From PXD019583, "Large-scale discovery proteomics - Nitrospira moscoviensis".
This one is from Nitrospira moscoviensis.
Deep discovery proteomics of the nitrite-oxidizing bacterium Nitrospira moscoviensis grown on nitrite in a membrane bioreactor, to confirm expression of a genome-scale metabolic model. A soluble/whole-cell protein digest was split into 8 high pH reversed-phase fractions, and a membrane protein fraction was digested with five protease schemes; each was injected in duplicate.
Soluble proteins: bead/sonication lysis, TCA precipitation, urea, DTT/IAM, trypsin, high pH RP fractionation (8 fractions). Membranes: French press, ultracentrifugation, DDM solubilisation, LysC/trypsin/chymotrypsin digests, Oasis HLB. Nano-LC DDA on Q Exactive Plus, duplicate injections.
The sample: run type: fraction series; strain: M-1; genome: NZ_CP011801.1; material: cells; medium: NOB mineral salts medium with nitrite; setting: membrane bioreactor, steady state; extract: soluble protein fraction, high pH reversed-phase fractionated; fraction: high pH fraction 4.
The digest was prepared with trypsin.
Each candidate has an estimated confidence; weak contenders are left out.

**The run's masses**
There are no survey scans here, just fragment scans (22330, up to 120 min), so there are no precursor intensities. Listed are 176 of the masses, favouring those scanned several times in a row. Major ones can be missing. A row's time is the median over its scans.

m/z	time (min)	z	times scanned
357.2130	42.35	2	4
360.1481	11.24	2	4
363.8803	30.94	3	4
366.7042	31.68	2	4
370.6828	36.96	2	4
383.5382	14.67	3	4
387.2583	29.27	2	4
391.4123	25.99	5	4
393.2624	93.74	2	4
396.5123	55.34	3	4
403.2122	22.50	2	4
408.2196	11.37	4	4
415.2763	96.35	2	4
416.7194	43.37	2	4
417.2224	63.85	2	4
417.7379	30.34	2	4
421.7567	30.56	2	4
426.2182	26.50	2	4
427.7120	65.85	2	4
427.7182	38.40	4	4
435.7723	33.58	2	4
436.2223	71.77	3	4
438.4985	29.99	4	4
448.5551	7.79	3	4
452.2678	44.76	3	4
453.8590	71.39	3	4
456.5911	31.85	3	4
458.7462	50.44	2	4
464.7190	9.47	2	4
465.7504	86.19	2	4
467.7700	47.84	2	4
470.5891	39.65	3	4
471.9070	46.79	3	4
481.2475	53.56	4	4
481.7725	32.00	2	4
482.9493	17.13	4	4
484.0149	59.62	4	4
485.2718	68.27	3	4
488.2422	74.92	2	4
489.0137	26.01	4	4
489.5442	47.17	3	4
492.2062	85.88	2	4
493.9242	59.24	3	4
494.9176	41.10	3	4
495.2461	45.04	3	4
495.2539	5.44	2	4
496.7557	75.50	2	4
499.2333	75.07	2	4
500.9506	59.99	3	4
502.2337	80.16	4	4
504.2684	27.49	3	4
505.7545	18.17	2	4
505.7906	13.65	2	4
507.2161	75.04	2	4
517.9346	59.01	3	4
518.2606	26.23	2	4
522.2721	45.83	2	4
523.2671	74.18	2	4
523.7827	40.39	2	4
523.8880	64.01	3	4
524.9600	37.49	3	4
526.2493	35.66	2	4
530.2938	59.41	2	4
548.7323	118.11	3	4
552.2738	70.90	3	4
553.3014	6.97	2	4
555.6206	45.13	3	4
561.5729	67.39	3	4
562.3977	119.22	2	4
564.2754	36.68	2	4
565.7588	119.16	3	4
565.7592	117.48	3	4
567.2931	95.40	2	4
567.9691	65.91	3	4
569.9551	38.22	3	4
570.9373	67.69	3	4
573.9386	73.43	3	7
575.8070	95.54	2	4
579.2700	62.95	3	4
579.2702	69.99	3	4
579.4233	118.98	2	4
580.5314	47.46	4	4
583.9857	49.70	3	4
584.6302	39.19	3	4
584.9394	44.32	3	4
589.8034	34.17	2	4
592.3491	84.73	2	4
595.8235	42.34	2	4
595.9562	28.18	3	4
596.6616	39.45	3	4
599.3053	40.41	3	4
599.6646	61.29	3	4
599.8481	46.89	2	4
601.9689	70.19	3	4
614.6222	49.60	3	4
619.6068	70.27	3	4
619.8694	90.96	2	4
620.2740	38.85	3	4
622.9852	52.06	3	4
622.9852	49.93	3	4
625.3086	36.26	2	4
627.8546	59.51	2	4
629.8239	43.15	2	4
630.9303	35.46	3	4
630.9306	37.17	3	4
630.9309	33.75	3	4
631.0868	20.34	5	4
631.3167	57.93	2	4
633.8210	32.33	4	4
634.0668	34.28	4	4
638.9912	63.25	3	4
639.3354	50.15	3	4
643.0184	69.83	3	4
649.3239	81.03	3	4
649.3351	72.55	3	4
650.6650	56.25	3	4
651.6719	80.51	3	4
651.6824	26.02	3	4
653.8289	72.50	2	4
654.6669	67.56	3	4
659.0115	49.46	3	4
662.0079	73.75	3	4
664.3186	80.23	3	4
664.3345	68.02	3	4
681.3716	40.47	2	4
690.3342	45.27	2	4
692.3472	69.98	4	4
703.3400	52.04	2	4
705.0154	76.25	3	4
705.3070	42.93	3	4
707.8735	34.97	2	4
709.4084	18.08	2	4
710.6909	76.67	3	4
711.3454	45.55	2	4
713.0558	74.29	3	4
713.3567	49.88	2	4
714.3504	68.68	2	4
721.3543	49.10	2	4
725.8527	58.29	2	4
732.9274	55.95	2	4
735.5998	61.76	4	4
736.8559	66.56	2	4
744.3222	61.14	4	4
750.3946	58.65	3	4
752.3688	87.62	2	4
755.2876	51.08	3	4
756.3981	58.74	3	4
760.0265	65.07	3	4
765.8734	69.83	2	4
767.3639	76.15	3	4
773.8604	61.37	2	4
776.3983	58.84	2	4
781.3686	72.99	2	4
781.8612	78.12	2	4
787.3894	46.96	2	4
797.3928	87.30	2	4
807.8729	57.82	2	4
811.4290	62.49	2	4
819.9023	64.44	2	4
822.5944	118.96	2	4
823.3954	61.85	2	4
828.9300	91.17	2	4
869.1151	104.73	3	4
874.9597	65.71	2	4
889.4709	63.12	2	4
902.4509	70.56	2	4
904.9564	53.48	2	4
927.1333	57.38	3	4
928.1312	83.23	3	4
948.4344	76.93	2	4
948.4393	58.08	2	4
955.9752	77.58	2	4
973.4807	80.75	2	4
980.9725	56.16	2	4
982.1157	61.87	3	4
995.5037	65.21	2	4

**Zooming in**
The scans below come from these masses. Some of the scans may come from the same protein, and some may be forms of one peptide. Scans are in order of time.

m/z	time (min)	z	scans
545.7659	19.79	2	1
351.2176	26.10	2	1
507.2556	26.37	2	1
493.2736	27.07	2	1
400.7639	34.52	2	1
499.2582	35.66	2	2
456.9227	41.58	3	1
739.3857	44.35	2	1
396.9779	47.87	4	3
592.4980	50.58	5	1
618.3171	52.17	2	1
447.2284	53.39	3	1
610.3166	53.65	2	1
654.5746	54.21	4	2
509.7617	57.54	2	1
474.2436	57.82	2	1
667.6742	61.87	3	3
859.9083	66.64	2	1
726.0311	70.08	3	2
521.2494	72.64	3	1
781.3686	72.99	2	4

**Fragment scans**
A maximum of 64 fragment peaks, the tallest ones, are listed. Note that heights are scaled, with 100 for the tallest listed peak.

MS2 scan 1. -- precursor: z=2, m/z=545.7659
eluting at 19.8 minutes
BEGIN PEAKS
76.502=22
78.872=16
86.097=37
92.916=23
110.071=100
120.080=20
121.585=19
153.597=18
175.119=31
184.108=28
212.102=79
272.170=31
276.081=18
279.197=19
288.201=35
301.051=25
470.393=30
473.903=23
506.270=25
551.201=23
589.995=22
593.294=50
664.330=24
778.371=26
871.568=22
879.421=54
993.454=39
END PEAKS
Proposed sequence: PNTNASFSPR
ID confidence: 99%
Labelled peaks:
imm F: 120.080
y1: 175.119
a2: 184.108
b2: 212.102
y2: 272.170
y4: 506.270
y5: 593.294
y6: 664.330
y7: 778.371
y8: 879.421
y9: 993.454

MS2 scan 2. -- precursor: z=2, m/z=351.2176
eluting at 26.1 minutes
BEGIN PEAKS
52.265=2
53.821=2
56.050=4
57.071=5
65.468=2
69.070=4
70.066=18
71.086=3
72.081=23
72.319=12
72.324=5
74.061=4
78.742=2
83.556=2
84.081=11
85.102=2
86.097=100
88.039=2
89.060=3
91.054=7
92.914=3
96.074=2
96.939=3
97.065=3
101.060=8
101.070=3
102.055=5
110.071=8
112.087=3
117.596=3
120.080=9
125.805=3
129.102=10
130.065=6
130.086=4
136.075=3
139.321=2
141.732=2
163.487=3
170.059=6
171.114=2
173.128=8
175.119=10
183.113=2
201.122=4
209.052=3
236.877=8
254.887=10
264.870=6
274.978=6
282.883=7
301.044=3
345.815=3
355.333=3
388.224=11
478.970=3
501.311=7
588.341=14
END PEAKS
Proposed sequence: ISLGGVR
ID confidence: 90%
Labelled peaks:
imm V: 72.081
imm L/I: 86.097
imm R-NH3: 112.087
a2: 173.128
y1: 175.119
b2-H2O: 183.113
b2: 201.122
y4: 388.224
y5: 501.311
y6: 588.341

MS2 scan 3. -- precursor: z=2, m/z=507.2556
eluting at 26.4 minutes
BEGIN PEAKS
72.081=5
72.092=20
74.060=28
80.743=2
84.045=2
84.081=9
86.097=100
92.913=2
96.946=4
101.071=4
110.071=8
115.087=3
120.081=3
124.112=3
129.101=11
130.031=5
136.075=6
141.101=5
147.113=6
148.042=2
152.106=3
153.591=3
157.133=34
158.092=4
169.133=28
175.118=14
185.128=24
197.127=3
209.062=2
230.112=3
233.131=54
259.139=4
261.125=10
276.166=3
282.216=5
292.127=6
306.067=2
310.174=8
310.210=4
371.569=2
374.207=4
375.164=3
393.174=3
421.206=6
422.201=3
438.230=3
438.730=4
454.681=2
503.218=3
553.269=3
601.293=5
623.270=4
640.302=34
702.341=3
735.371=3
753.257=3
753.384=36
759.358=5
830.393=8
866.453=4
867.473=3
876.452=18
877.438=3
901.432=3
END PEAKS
Proposed sequence: M[+15.9949]IISNYTR
ID confidence: 99%
Labelled peaks:
imm T: 74.060
imm L/I: 86.097
imm Y: 136.075
y1-NH3: 158.092
y1: 175.118
b2-CH4SO: 197.127
a2: 233.131
y2-NH3: 259.139
b2: 261.125
y2: 276.166
b3-CH4SO: 310.210
b3: 374.207
y3-NH3: 422.201
y4: 553.269
y5-NH3: 623.270
y5: 640.302
y6-H2O: 735.371
y6: 753.384

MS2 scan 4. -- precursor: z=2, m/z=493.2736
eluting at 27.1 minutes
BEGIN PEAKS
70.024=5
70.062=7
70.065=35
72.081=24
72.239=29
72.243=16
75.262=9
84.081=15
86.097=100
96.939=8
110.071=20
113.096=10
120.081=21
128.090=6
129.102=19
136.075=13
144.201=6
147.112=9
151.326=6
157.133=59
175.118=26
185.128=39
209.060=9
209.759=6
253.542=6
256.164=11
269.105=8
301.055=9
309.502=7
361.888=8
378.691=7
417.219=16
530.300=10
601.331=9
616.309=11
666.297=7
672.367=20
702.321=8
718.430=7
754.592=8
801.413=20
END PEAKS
Proposed sequence: AIEAALAGNR
ID confidence: 99%
Labelled peaks:
imm L/I: 86.097
a2: 157.133
y1: 175.118
b2: 185.128
internal AAL: 256.164
y4: 417.219
y5: 530.300
y6: 601.331
y7: 672.367
y8: 801.413

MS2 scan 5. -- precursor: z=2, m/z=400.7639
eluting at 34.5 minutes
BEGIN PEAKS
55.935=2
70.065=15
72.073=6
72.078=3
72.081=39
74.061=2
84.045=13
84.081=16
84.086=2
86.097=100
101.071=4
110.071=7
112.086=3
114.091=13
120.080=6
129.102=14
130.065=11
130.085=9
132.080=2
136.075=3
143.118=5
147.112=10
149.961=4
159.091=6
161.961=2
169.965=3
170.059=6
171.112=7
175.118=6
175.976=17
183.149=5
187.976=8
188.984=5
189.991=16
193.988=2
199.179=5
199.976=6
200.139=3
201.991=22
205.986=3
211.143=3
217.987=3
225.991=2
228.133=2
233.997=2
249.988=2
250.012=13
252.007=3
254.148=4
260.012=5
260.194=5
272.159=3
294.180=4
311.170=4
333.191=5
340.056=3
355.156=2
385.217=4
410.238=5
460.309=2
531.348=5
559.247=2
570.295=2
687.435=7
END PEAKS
Proposed sequence: LGVATVIK
ID confidence: 99%
Labelled peaks:
imm V: 72.081
imm T: 74.061
imm K-NH3: 84.081
imm L/I: 86.097
y1-H2O: 129.102
y1-NH3: 130.085
a2: 143.118
y1: 147.112
b2: 171.112
internal GVA: 228.133
internal VAT-H2O: 254.148
y2: 260.194
internal VAT: 272.159
y4: 460.309
y5: 531.348
y7: 687.435

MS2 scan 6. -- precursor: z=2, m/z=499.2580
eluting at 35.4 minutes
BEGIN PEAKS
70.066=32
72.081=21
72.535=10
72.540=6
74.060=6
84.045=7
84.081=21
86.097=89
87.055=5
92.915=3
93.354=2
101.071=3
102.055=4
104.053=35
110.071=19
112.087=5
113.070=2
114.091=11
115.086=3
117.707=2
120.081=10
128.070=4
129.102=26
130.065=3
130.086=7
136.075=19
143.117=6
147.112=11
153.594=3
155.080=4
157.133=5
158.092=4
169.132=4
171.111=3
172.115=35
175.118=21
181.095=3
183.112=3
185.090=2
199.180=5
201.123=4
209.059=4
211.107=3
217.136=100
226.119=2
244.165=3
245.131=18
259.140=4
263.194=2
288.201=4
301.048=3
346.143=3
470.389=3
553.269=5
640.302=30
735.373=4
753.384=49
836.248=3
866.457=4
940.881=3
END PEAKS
Relative to scan 3, this peptide measures about 16.00 Da lighter. Shared peaks include that scan's y1, y4, y5 and y6. Shifted by that mass: that scan's b2 to 245.131.
Proposed sequence: MIISNYTR
ID confidence: 99%
Labelled peaks:
imm T: 74.060
imm L/I: 86.097
imm N: 87.055
imm M: 104.053
imm R-NH3: 112.087
imm Y: 136.075
y1-NH3: 158.092
y1: 175.118
internal IS-H2O: 183.112
internal IS: 201.123
a2: 217.136
b2: 245.131
y2-NH3: 259.140
y4: 553.269
y5: 640.302
y6-H2O: 735.373
y6: 753.384

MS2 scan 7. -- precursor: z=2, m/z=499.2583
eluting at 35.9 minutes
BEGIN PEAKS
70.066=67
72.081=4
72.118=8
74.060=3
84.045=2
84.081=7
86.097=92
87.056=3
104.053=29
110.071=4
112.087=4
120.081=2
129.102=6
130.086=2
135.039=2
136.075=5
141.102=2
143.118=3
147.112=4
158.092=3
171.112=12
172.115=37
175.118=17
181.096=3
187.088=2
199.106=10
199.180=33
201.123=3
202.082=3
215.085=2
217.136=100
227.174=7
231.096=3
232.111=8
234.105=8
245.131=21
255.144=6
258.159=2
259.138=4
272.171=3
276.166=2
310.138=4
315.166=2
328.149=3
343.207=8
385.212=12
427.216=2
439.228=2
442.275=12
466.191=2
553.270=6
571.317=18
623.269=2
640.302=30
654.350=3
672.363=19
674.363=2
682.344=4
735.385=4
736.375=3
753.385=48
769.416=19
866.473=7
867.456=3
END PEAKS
Same precursor as scan 6 and at about the same time. Shared peaks include scan 6's b2, y1, y4, y5 and y6.
Proposed sequence: MIISNYTR
ID confidence: 99%
Labelled peaks:
imm T: 74.060
imm L/I: 86.097
imm N: 87.056
imm M: 104.053
imm R-NH3: 112.087
imm Y: 136.075
y1-NH3: 158.092
y1: 175.118
internal II-CO: 199.180
internal IS: 201.123
internal SN: 202.082
a2: 217.136
internal II: 227.174
b2: 245.131
y2-NH3: 259.138
y2: 276.166
internal ISN: 315.166
y3: 439.228
internal SNYT: 466.191
y4: 553.270
y5: 640.302
y6: 753.385
y7: 866.473

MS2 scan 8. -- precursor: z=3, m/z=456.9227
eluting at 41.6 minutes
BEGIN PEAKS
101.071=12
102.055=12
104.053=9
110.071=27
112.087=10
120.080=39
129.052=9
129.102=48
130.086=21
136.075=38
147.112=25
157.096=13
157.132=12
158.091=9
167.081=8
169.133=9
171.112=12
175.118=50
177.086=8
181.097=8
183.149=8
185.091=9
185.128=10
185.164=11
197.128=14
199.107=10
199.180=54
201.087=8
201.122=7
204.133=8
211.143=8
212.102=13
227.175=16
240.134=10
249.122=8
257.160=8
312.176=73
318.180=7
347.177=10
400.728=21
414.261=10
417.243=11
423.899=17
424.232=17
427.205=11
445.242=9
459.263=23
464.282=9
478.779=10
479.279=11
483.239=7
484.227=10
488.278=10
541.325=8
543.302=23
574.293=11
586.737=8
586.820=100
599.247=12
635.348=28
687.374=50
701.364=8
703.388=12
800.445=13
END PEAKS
Proposed sequence: VPSEEALAQLRR
ID confidence: 99%
Labelled peaks:
imm Q: 101.071
imm E: 102.055
imm R-NH3: 112.087
y1-NH3: 158.091
a2: 169.133
y1: 175.118
b2: 197.128
y7^2: 414.261
y11^3: 423.899
y11^3 13C: 424.232
y8^2: 478.779
y8^2 13C: 479.279
y9^2: 543.302
y10^2: 586.820
y11^2: 635.348

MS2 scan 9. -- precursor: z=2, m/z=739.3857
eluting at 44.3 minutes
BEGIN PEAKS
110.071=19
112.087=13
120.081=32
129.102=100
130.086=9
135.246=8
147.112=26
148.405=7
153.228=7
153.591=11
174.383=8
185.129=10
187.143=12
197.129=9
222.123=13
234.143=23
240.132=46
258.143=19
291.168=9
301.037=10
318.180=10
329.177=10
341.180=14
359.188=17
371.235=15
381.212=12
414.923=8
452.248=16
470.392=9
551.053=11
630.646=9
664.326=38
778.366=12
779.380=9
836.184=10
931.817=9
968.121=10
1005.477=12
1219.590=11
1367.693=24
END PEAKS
Proposed sequence: EKTLNINPDAFSK picked at isotope +1
ID confidence: 99%
Labelled peaks:
imm F: 120.081
y1-H2O: 129.102
y1-NH3: 130.086
y1: 147.112
y2: 234.143
b2-H2O: 240.132
b2: 258.143
internal TLN: 329.177
b3-H2O: 341.180
b3: 359.188
y3: 381.212
y4: 452.248
y6: 664.326
y7: 778.366

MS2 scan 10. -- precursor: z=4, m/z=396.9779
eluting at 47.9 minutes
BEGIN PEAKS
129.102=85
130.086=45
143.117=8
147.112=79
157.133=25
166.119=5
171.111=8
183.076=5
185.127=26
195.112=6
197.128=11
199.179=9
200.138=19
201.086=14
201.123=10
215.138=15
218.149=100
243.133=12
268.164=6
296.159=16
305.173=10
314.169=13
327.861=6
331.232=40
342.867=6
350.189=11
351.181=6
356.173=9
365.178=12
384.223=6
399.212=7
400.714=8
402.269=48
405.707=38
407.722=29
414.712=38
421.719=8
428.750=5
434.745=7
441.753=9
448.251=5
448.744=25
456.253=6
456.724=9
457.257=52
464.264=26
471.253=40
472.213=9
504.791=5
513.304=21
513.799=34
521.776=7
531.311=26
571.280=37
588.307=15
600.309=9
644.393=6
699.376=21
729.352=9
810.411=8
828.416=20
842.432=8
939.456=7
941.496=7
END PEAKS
Proposed sequence: VAREDKEILEALAK
ID confidence: 99%
Labelled peaks:
y1-H2O: 129.102
y1-NH3: 130.086
a2: 143.117
y1: 147.112
internal AL-CO: 157.133
y3^2: 166.119
b2: 171.111
internal EA-H2O: 183.076
internal AL: 185.127
y2-H2O: 200.138
internal EA: 201.086
y2-NH3: 201.123
internal EI-CO: 215.138
y2: 218.149
internal EI: 243.133
internal LEA-H2O: 296.159
internal LEA: 314.169
y3: 331.232
b6^2: 350.189
y4: 402.269
b7-H2O^2: 405.707
b7^2: 414.712
b4: 456.253
b8^2: 471.253
internal ARED: 472.213
y5-H2O: 513.304
y5: 531.311
b5: 571.280
y6: 644.393
b6: 699.376
b7-H2O: 810.411
b7: 828.416
b8: 941.496

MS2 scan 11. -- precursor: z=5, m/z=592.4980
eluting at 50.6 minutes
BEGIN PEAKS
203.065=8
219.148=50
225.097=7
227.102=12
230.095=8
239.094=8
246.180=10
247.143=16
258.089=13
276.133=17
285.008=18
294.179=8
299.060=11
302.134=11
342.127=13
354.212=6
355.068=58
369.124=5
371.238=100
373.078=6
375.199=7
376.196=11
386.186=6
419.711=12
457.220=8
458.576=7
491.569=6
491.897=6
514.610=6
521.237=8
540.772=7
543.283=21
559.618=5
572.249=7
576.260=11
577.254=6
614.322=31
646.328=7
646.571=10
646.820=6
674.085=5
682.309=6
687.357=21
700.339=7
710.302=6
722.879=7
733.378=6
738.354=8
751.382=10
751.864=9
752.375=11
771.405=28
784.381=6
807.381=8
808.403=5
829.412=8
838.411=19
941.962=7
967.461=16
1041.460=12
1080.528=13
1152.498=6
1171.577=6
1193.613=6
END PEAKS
Proposed sequence: none found

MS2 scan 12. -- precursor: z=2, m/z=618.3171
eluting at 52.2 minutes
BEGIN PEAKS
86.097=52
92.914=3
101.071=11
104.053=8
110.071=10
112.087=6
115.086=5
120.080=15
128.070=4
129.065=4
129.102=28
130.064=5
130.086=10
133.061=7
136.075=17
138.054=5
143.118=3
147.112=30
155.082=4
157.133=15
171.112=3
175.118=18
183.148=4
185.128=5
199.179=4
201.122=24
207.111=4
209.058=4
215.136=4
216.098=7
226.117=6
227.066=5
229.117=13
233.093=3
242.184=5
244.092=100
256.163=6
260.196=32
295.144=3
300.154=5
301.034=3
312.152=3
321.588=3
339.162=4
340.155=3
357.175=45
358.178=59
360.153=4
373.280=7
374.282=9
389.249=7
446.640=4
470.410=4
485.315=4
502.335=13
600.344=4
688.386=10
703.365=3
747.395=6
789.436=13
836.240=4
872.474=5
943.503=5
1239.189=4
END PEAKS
Proposed sequence: DLAM[+15.9949]TGEITLR
ID confidence: 99%
Labelled peaks:
imm L/I: 86.097
imm M: 104.053
imm R-NH3: 112.087
y1: 175.118
a2: 201.122
b2: 229.117
b3: 300.154
y3: 389.249
y4: 502.335
y6: 688.386
y7: 789.436
y8-CH4SO: 872.474

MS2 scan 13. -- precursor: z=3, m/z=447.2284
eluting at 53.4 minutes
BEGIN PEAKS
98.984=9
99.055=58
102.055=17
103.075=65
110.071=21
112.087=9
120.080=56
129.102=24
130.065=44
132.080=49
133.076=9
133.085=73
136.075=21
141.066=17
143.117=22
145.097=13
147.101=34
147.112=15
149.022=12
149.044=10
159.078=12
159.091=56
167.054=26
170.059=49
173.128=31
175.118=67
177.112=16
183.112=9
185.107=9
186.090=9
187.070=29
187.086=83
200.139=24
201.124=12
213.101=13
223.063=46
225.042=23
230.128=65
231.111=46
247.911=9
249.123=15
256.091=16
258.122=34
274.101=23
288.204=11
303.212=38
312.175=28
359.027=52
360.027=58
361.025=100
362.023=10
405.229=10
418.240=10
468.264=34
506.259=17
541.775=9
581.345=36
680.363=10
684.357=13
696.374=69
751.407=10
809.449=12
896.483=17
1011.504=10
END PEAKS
Proposed sequence: AWADSLDLK[+27.9949]HR
ID confidence: 90%
Labelled peaks:
imm H: 110.071
imm R-NH3: 112.087
imm W: 159.091
y1: 175.118
a2: 230.128
internal ADS-H2O: 256.091
b2: 258.122
internal ADS: 274.101
y2: 312.175
y6^2: 405.229
y3: 468.264
y8^2: 506.259
y9^2: 541.775
y4: 581.345
y5: 696.374
y6: 809.449
y7: 896.483
y8: 1011.504

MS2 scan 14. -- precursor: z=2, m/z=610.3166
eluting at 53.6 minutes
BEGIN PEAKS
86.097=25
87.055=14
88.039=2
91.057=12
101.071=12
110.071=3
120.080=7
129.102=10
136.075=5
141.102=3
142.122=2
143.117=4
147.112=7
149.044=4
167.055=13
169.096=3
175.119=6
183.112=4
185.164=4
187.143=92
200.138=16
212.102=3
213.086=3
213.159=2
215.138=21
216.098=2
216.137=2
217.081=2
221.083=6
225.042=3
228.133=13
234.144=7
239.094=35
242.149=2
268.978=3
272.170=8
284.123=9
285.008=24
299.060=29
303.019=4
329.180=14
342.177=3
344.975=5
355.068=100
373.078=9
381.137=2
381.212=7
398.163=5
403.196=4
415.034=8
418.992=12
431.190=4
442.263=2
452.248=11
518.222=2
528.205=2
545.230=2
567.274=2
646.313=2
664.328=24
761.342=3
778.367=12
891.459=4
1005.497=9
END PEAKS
Proposed sequence: TLNINPDAFSK
ID confidence: 99%
Labelled peaks:
imm L/I: 86.097
imm N: 87.055
imm D: 88.039
imm F: 120.080
y1-H2O: 129.102
y1: 147.112
a2: 187.143
b2: 215.138
y2: 234.144
internal PDA: 284.123
b3: 329.180
internal NIN: 342.177
y3: 381.212
internal NPDA: 398.163
internal PDAF: 431.190
b4: 442.263
y4: 452.248
internal PDAFS: 518.222
y5: 567.274
y6-H2O: 646.313
y6: 664.328
y7-NH3: 761.342
y7: 778.367
y8: 891.459
y9: 1005.497

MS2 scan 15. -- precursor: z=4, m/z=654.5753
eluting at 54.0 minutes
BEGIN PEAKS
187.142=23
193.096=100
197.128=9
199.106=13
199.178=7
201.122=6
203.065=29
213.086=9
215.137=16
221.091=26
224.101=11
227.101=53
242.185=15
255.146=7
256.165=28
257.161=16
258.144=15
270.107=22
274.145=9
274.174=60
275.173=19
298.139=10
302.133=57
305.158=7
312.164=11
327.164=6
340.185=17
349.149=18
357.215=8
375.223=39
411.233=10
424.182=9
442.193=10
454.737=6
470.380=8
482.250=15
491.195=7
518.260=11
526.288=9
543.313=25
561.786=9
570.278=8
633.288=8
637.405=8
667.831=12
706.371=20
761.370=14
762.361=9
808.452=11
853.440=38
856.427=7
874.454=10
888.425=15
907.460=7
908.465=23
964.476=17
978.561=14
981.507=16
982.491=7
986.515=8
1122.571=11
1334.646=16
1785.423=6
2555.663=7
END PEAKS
Proposed sequence: SDVAPEIKPGDTAPDFTLKDQDQK
ID confidence: 90%
Labelled peaks:
b2: 203.065
y2-H2O: 257.161
y2-NH3: 258.144
internal PGD: 270.107
y2: 275.173
internal APE: 298.139
b3: 302.133
internal PEI: 340.185
internal PGDTA: 442.193
y4: 518.260
y9^2: 561.786
y5: 633.288
y11^2: 667.831
y6: 761.370
y7: 874.454
y16^2: 888.425
y9: 1122.571
y11: 1334.646

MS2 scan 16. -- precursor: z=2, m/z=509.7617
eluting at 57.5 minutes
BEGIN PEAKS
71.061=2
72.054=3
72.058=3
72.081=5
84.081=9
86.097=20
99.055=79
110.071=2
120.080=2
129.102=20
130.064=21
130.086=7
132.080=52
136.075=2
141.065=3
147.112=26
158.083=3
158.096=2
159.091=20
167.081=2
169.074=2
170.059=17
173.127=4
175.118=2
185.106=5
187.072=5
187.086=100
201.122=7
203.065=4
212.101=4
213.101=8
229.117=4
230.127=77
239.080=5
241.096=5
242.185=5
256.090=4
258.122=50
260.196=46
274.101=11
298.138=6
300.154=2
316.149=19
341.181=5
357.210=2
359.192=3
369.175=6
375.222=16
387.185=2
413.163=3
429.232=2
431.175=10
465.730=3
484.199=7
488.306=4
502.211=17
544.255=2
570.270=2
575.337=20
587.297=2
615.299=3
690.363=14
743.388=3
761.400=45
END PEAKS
Relative to scan 13, this peptide measures about 321.15 Da lighter. Shared peaks include scan 13's b2. Moved by the same mass: that scan's y3 to 147.112 (y1 here), y4 to 260.196 (y2 here), y5 to 375.222 (y3 here), y6 to 488.306 (y4 here), y7 to 575.337 (y5 here).
Proposed sequence: AWADSLDLK
ID confidence: 98%
Labelled peaks:
imm K-NH3: 84.081
imm L/I: 86.097
y1-H2O: 129.102
y1-NH3: 130.086
y1: 147.112
imm W: 159.091
internal SL-CO: 173.127
internal AD: 187.072
internal SL: 201.122
internal DS: 203.065
internal LD: 229.117
a2: 230.127
y2-H2O: 242.185
internal ADS-H2O: 256.090
b2: 258.122
y2: 260.196
internal ADS: 274.101
internal DSL-H2O: 298.138
internal DSL: 316.149
y3-H2O: 357.210
y3: 375.222
internal ADSL: 387.185
internal SLDL: 429.232
internal DSLD: 431.175
y8-NH3^2: 465.730
y4: 488.306
y5: 575.337
y6: 690.363
y7-H2O: 743.388
y7: 761.400

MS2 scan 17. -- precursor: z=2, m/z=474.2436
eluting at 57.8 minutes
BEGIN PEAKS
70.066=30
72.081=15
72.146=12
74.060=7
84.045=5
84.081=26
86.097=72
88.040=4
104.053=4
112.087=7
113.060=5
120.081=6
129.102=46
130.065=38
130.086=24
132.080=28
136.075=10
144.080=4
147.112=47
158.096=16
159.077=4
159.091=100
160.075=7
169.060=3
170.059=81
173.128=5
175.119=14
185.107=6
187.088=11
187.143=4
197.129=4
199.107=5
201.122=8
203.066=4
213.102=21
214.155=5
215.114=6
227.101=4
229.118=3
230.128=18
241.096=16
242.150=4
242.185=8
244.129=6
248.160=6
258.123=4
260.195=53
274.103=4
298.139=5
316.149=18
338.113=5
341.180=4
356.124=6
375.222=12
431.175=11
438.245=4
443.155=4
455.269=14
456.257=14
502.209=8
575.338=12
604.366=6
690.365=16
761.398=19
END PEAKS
Relative to scan 16, this peptide measures about 71.04 Da lighter. Shared peaks include scan 16's y1, y2, y3, y5, y6 and y7.
Proposed sequence: WADSLDLK
ID confidence: 99%
Labelled peaks:
imm K-NH3: 84.081
imm L/I: 86.097
imm D: 88.040
y1-H2O: 129.102
y1-NH3: 130.086
y1: 147.112
imm W: 159.091
a2: 230.128
y2-H2O: 242.185
b2: 258.123
y2: 260.195
internal ADS: 274.103
internal DSL-H2O: 298.139
internal DSL: 316.149
y3: 375.222
internal DSLD: 431.175
y5: 575.338
y6: 690.365
y7: 761.398

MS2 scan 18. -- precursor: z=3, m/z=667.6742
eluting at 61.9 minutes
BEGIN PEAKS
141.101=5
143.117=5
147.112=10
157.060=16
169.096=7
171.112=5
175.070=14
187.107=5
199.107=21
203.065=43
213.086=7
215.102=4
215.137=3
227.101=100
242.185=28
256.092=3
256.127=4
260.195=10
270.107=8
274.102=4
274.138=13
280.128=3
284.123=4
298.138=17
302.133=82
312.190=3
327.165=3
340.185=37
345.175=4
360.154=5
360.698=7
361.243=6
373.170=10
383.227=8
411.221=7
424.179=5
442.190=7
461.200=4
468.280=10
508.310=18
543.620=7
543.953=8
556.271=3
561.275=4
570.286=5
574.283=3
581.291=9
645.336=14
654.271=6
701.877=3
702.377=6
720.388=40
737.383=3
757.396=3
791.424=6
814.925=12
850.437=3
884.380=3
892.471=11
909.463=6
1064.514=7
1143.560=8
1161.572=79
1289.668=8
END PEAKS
Relative to scan 15, this peptide measures about 614.27 Da lighter. The peaks in common include that scan's b2 and b3. Shifted by that mass, divided by the ion's charge: scan 15's y9 to 508.310 (y4 here), y11 to 720.388 (y6 here), y11^2 to 360.698 (y6^2 here), y16^2 to 581.291 (y11^2 here).
Proposed sequence: SDVAPEIKPGDTAPDFTLK
ID confidence: 99%
Labelled peaks:
internal AP-CO: 141.101
internal VA-CO: 143.117
y1: 147.112
internal AP: 169.096
internal VA: 171.112
a2: 175.070
internal DV-CO: 187.107
internal PE-CO: 199.107
b2: 203.065
internal PD: 213.086
internal DV: 215.102
internal TL: 215.137
internal PE: 227.101
y2-H2O: 242.185
internal GDT-H2O: 256.092
y2: 260.195
internal PGD: 270.107
internal GDT: 274.102
a3: 274.138
internal APE-H2O: 280.128
b3-H2O: 284.123
internal APE: 298.138
b3: 302.133
internal PEI: 340.185
a4: 345.175
internal PDF: 360.154
y6^2: 360.698
y3: 361.243
b4: 373.170
internal APEI: 411.221
internal PGDTA: 442.190
internal PDFT: 461.200
internal PEIK: 468.280
y4: 508.310
internal PDFTL: 574.283
y11^2: 581.291
y12^2: 645.336
y13^2: 701.877
y6-H2O: 702.377
y6: 720.388
y14-H2O^2: 757.396
y7: 791.424
y15^2: 814.925
y16^2: 850.437
y8: 892.471
y10: 1064.514
y11-H2O: 1143.560
y11: 1161.572
y12: 1289.668

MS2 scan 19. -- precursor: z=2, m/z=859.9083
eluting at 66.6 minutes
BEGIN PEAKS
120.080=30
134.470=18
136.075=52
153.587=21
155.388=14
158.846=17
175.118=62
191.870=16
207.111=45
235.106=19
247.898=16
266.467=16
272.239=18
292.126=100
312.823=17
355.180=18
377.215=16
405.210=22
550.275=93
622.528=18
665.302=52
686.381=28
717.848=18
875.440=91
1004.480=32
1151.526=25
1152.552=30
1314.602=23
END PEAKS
Proposed sequence: AYGLYFEPLN[+0.9840]C[+57.0215]SKR
ID confidence: 99%
Labelled peaks:
imm F: 120.080
imm Y: 136.075
y1: 175.118
a2: 207.111
b2: 235.106
b3: 292.126
a4: 377.215
b4: 405.210
y4: 550.275
y5: 665.302
y7: 875.440
y8: 1004.480
b10-H2O: 1151.526
y10: 1314.602

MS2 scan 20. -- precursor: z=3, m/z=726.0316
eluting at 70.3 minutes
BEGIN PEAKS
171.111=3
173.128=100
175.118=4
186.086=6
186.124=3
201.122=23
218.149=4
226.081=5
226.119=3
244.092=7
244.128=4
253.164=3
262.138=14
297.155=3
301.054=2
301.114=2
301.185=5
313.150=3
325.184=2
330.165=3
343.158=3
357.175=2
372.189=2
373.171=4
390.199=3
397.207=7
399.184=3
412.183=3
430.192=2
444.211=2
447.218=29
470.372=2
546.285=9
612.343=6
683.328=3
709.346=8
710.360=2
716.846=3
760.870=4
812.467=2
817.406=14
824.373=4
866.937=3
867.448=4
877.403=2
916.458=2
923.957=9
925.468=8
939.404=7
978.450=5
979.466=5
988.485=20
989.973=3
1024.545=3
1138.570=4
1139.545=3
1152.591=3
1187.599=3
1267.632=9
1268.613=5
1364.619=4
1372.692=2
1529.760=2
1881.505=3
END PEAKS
Proposed sequence: SIENVLRPQSLDDYVGQDK
ID confidence: 99%
Labelled peaks:
a2: 173.128
internal GQ: 186.086
b2: 201.122
internal EN-H2O: 226.081
internal PQ: 226.119
internal EN: 244.092
y2-H2O: 244.128
y2: 262.138
internal GQD: 301.114
internal PQS: 313.150
b3: 330.165
internal ENV: 343.158
internal IEN: 357.175
y3-H2O: 372.189
y3-NH3: 373.171
y3: 390.199
y4-NH3: 430.192
b4: 444.211
y4: 447.218
y5: 546.285
y6: 709.346
y13^2: 760.870
b7: 812.467
y14^2: 817.406
y7: 824.373
y15^2: 866.937
y16^2: 923.957
y8: 939.404
y17-H2O^2: 979.466
y17^2: 988.485
y12: 1364.619

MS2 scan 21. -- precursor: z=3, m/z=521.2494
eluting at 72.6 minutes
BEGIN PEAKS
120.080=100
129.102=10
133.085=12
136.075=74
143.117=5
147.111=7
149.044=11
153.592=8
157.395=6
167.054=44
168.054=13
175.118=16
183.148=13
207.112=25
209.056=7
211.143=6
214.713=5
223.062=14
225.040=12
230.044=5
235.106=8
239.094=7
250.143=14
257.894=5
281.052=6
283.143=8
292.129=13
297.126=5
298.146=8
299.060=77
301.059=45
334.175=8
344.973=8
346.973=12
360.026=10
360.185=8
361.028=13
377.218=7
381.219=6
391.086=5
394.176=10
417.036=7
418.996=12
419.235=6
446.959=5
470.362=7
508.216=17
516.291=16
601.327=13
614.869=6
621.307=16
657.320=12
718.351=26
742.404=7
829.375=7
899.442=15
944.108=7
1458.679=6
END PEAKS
Against scan 19, this peptide measures about 157.08 Da lighter. Recurring here: that scan's b2 and b3. Moved by the same mass: scan 19's y5 to 508.216 (y4 here), y7 to 718.351 (y6 here).
Proposed sequence: AYGLYFEPLNC[+57.0215]SK
ID confidence: 99%
Labelled peaks:
imm F: 120.080
y1-H2O: 129.102
imm Y: 136.075
y1: 147.111
a2: 207.112
b2: 235.106
b3: 292.129
internal YGL: 334.175
y3: 394.176
y4: 508.216
y5: 621.307
y6: 718.351
y7-H2O: 829.375

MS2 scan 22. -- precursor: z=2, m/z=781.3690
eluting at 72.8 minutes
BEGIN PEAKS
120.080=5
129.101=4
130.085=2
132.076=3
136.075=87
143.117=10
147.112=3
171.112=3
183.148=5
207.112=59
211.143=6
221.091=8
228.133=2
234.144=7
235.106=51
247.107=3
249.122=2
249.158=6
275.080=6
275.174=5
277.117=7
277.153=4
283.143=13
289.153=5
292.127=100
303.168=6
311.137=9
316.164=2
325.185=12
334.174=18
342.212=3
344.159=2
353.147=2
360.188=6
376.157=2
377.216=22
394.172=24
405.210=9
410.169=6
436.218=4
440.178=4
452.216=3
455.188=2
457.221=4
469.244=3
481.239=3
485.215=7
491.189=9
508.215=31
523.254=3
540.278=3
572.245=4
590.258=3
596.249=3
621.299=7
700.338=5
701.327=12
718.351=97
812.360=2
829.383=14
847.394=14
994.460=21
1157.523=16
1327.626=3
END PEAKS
Same neutral mass as scan 21, in a different charge state and at about the same time. Recurring here: that scan's b2, b3, y1, y3, y4, y5 and y6.
Proposed sequence: AYGLYFEPLNC[+57.0215]SK
ID confidence: 99%
Labelled peaks:
imm F: 120.080
y1-H2O: 129.101
y1-NH3: 130.085
imm Y: 136.075
internal GL-CO: 143.117
y1: 147.112
internal GL: 171.112
internal PL-CO: 183.148
a2: 207.112
internal PL: 211.143
internal YG: 221.091
internal LN: 228.133
y2: 234.144
b2: 235.106
internal FE-CO: 249.122
internal LY-CO: 249.158
internal NC[+57.0215]: 275.080
internal FE: 277.117
internal LY: 277.153
internal YF-CO: 283.143
b3: 292.127
internal YF: 311.137
internal PLN: 325.185
internal YGL: 334.174
a4: 377.216
y3: 394.172
b4: 405.210
internal YFE: 440.178
internal GLYF: 481.239
internal PLNC[+57.0215]: 485.215
y4-NH3: 491.189
y4: 508.215
internal PLNC[+57.0215]S: 572.245
y5: 621.299
y6-H2O: 700.338
y6-NH3: 701.327
y6: 718.351
y7-H2O: 829.383
y7: 847.394
y8: 994.460
y9: 1157.523
y11: 1327.626

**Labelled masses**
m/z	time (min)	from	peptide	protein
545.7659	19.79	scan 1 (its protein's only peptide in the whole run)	PNTNASFSPR	Uncharacterized protein (A0A0K2GBY4) (rests on one peptide)
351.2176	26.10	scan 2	ISLGGVR	lon
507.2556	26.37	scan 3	M[+15.9949]IISNYTR	lon
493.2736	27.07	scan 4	AIEAALAGNR	lon
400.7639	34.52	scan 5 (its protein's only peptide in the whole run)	LGVATVIK	Putative Blue copper protein (Modular protein) (A0A0K2GGX5) (rests on one peptide)
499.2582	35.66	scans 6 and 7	MIISNYTR	lon
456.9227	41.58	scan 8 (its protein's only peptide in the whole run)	VPSEEALAQLRR	ymfC (rests on one peptide)
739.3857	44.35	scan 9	EKTLNINPDAFSK picked at isotope +1	lon
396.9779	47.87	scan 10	VAREDKEILEALAK	bcp2
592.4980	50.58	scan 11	unknown	-
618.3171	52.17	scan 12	DLAM[+15.9949]TGEITLR	lon
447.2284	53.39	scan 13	AWADSLDLK[+27.9949]HR	bcp2
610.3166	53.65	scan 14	TLNINPDAFSK	lon
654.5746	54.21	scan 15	SDVAPEIKPGDTAPDFTLKDQDQK	bcp2
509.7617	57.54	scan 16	AWADSLDLK	bcp2
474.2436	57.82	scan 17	WADSLDLK	bcp2
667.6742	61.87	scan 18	SDVAPEIKPGDTAPDFTLK	bcp2
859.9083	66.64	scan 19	AYGLYFEPLN[+0.9840]C[+57.0215]SKR	bcp2
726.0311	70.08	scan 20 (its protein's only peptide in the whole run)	SIENVLRPQSLDDYVGQDK	ruvB (rests on one peptide)
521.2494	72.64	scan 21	AYGLYFEPLNC[+57.0215]SK	bcp2
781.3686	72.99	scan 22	AYGLYFEPLNC[+57.0215]SK	bcp2

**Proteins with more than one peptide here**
- Scans 2, 3, 4, 6, 7, 9, 12 and 14: 6 peptides of Lon protease (lon, A0A0K2GGH6). These scans cover residues 49-58, 392-398, 543-550, 661-673 and 712-722 of its 835 residues.
- Scans 10, 13, 15, 16, 17, 18, 19, 21 and 22: 8 peptides of Peroxiredoxin (bcp2, A0A0K2GIB3). These scans cover residues 2-25, 85-95, 107-120 and 141-154 of its 156 residues.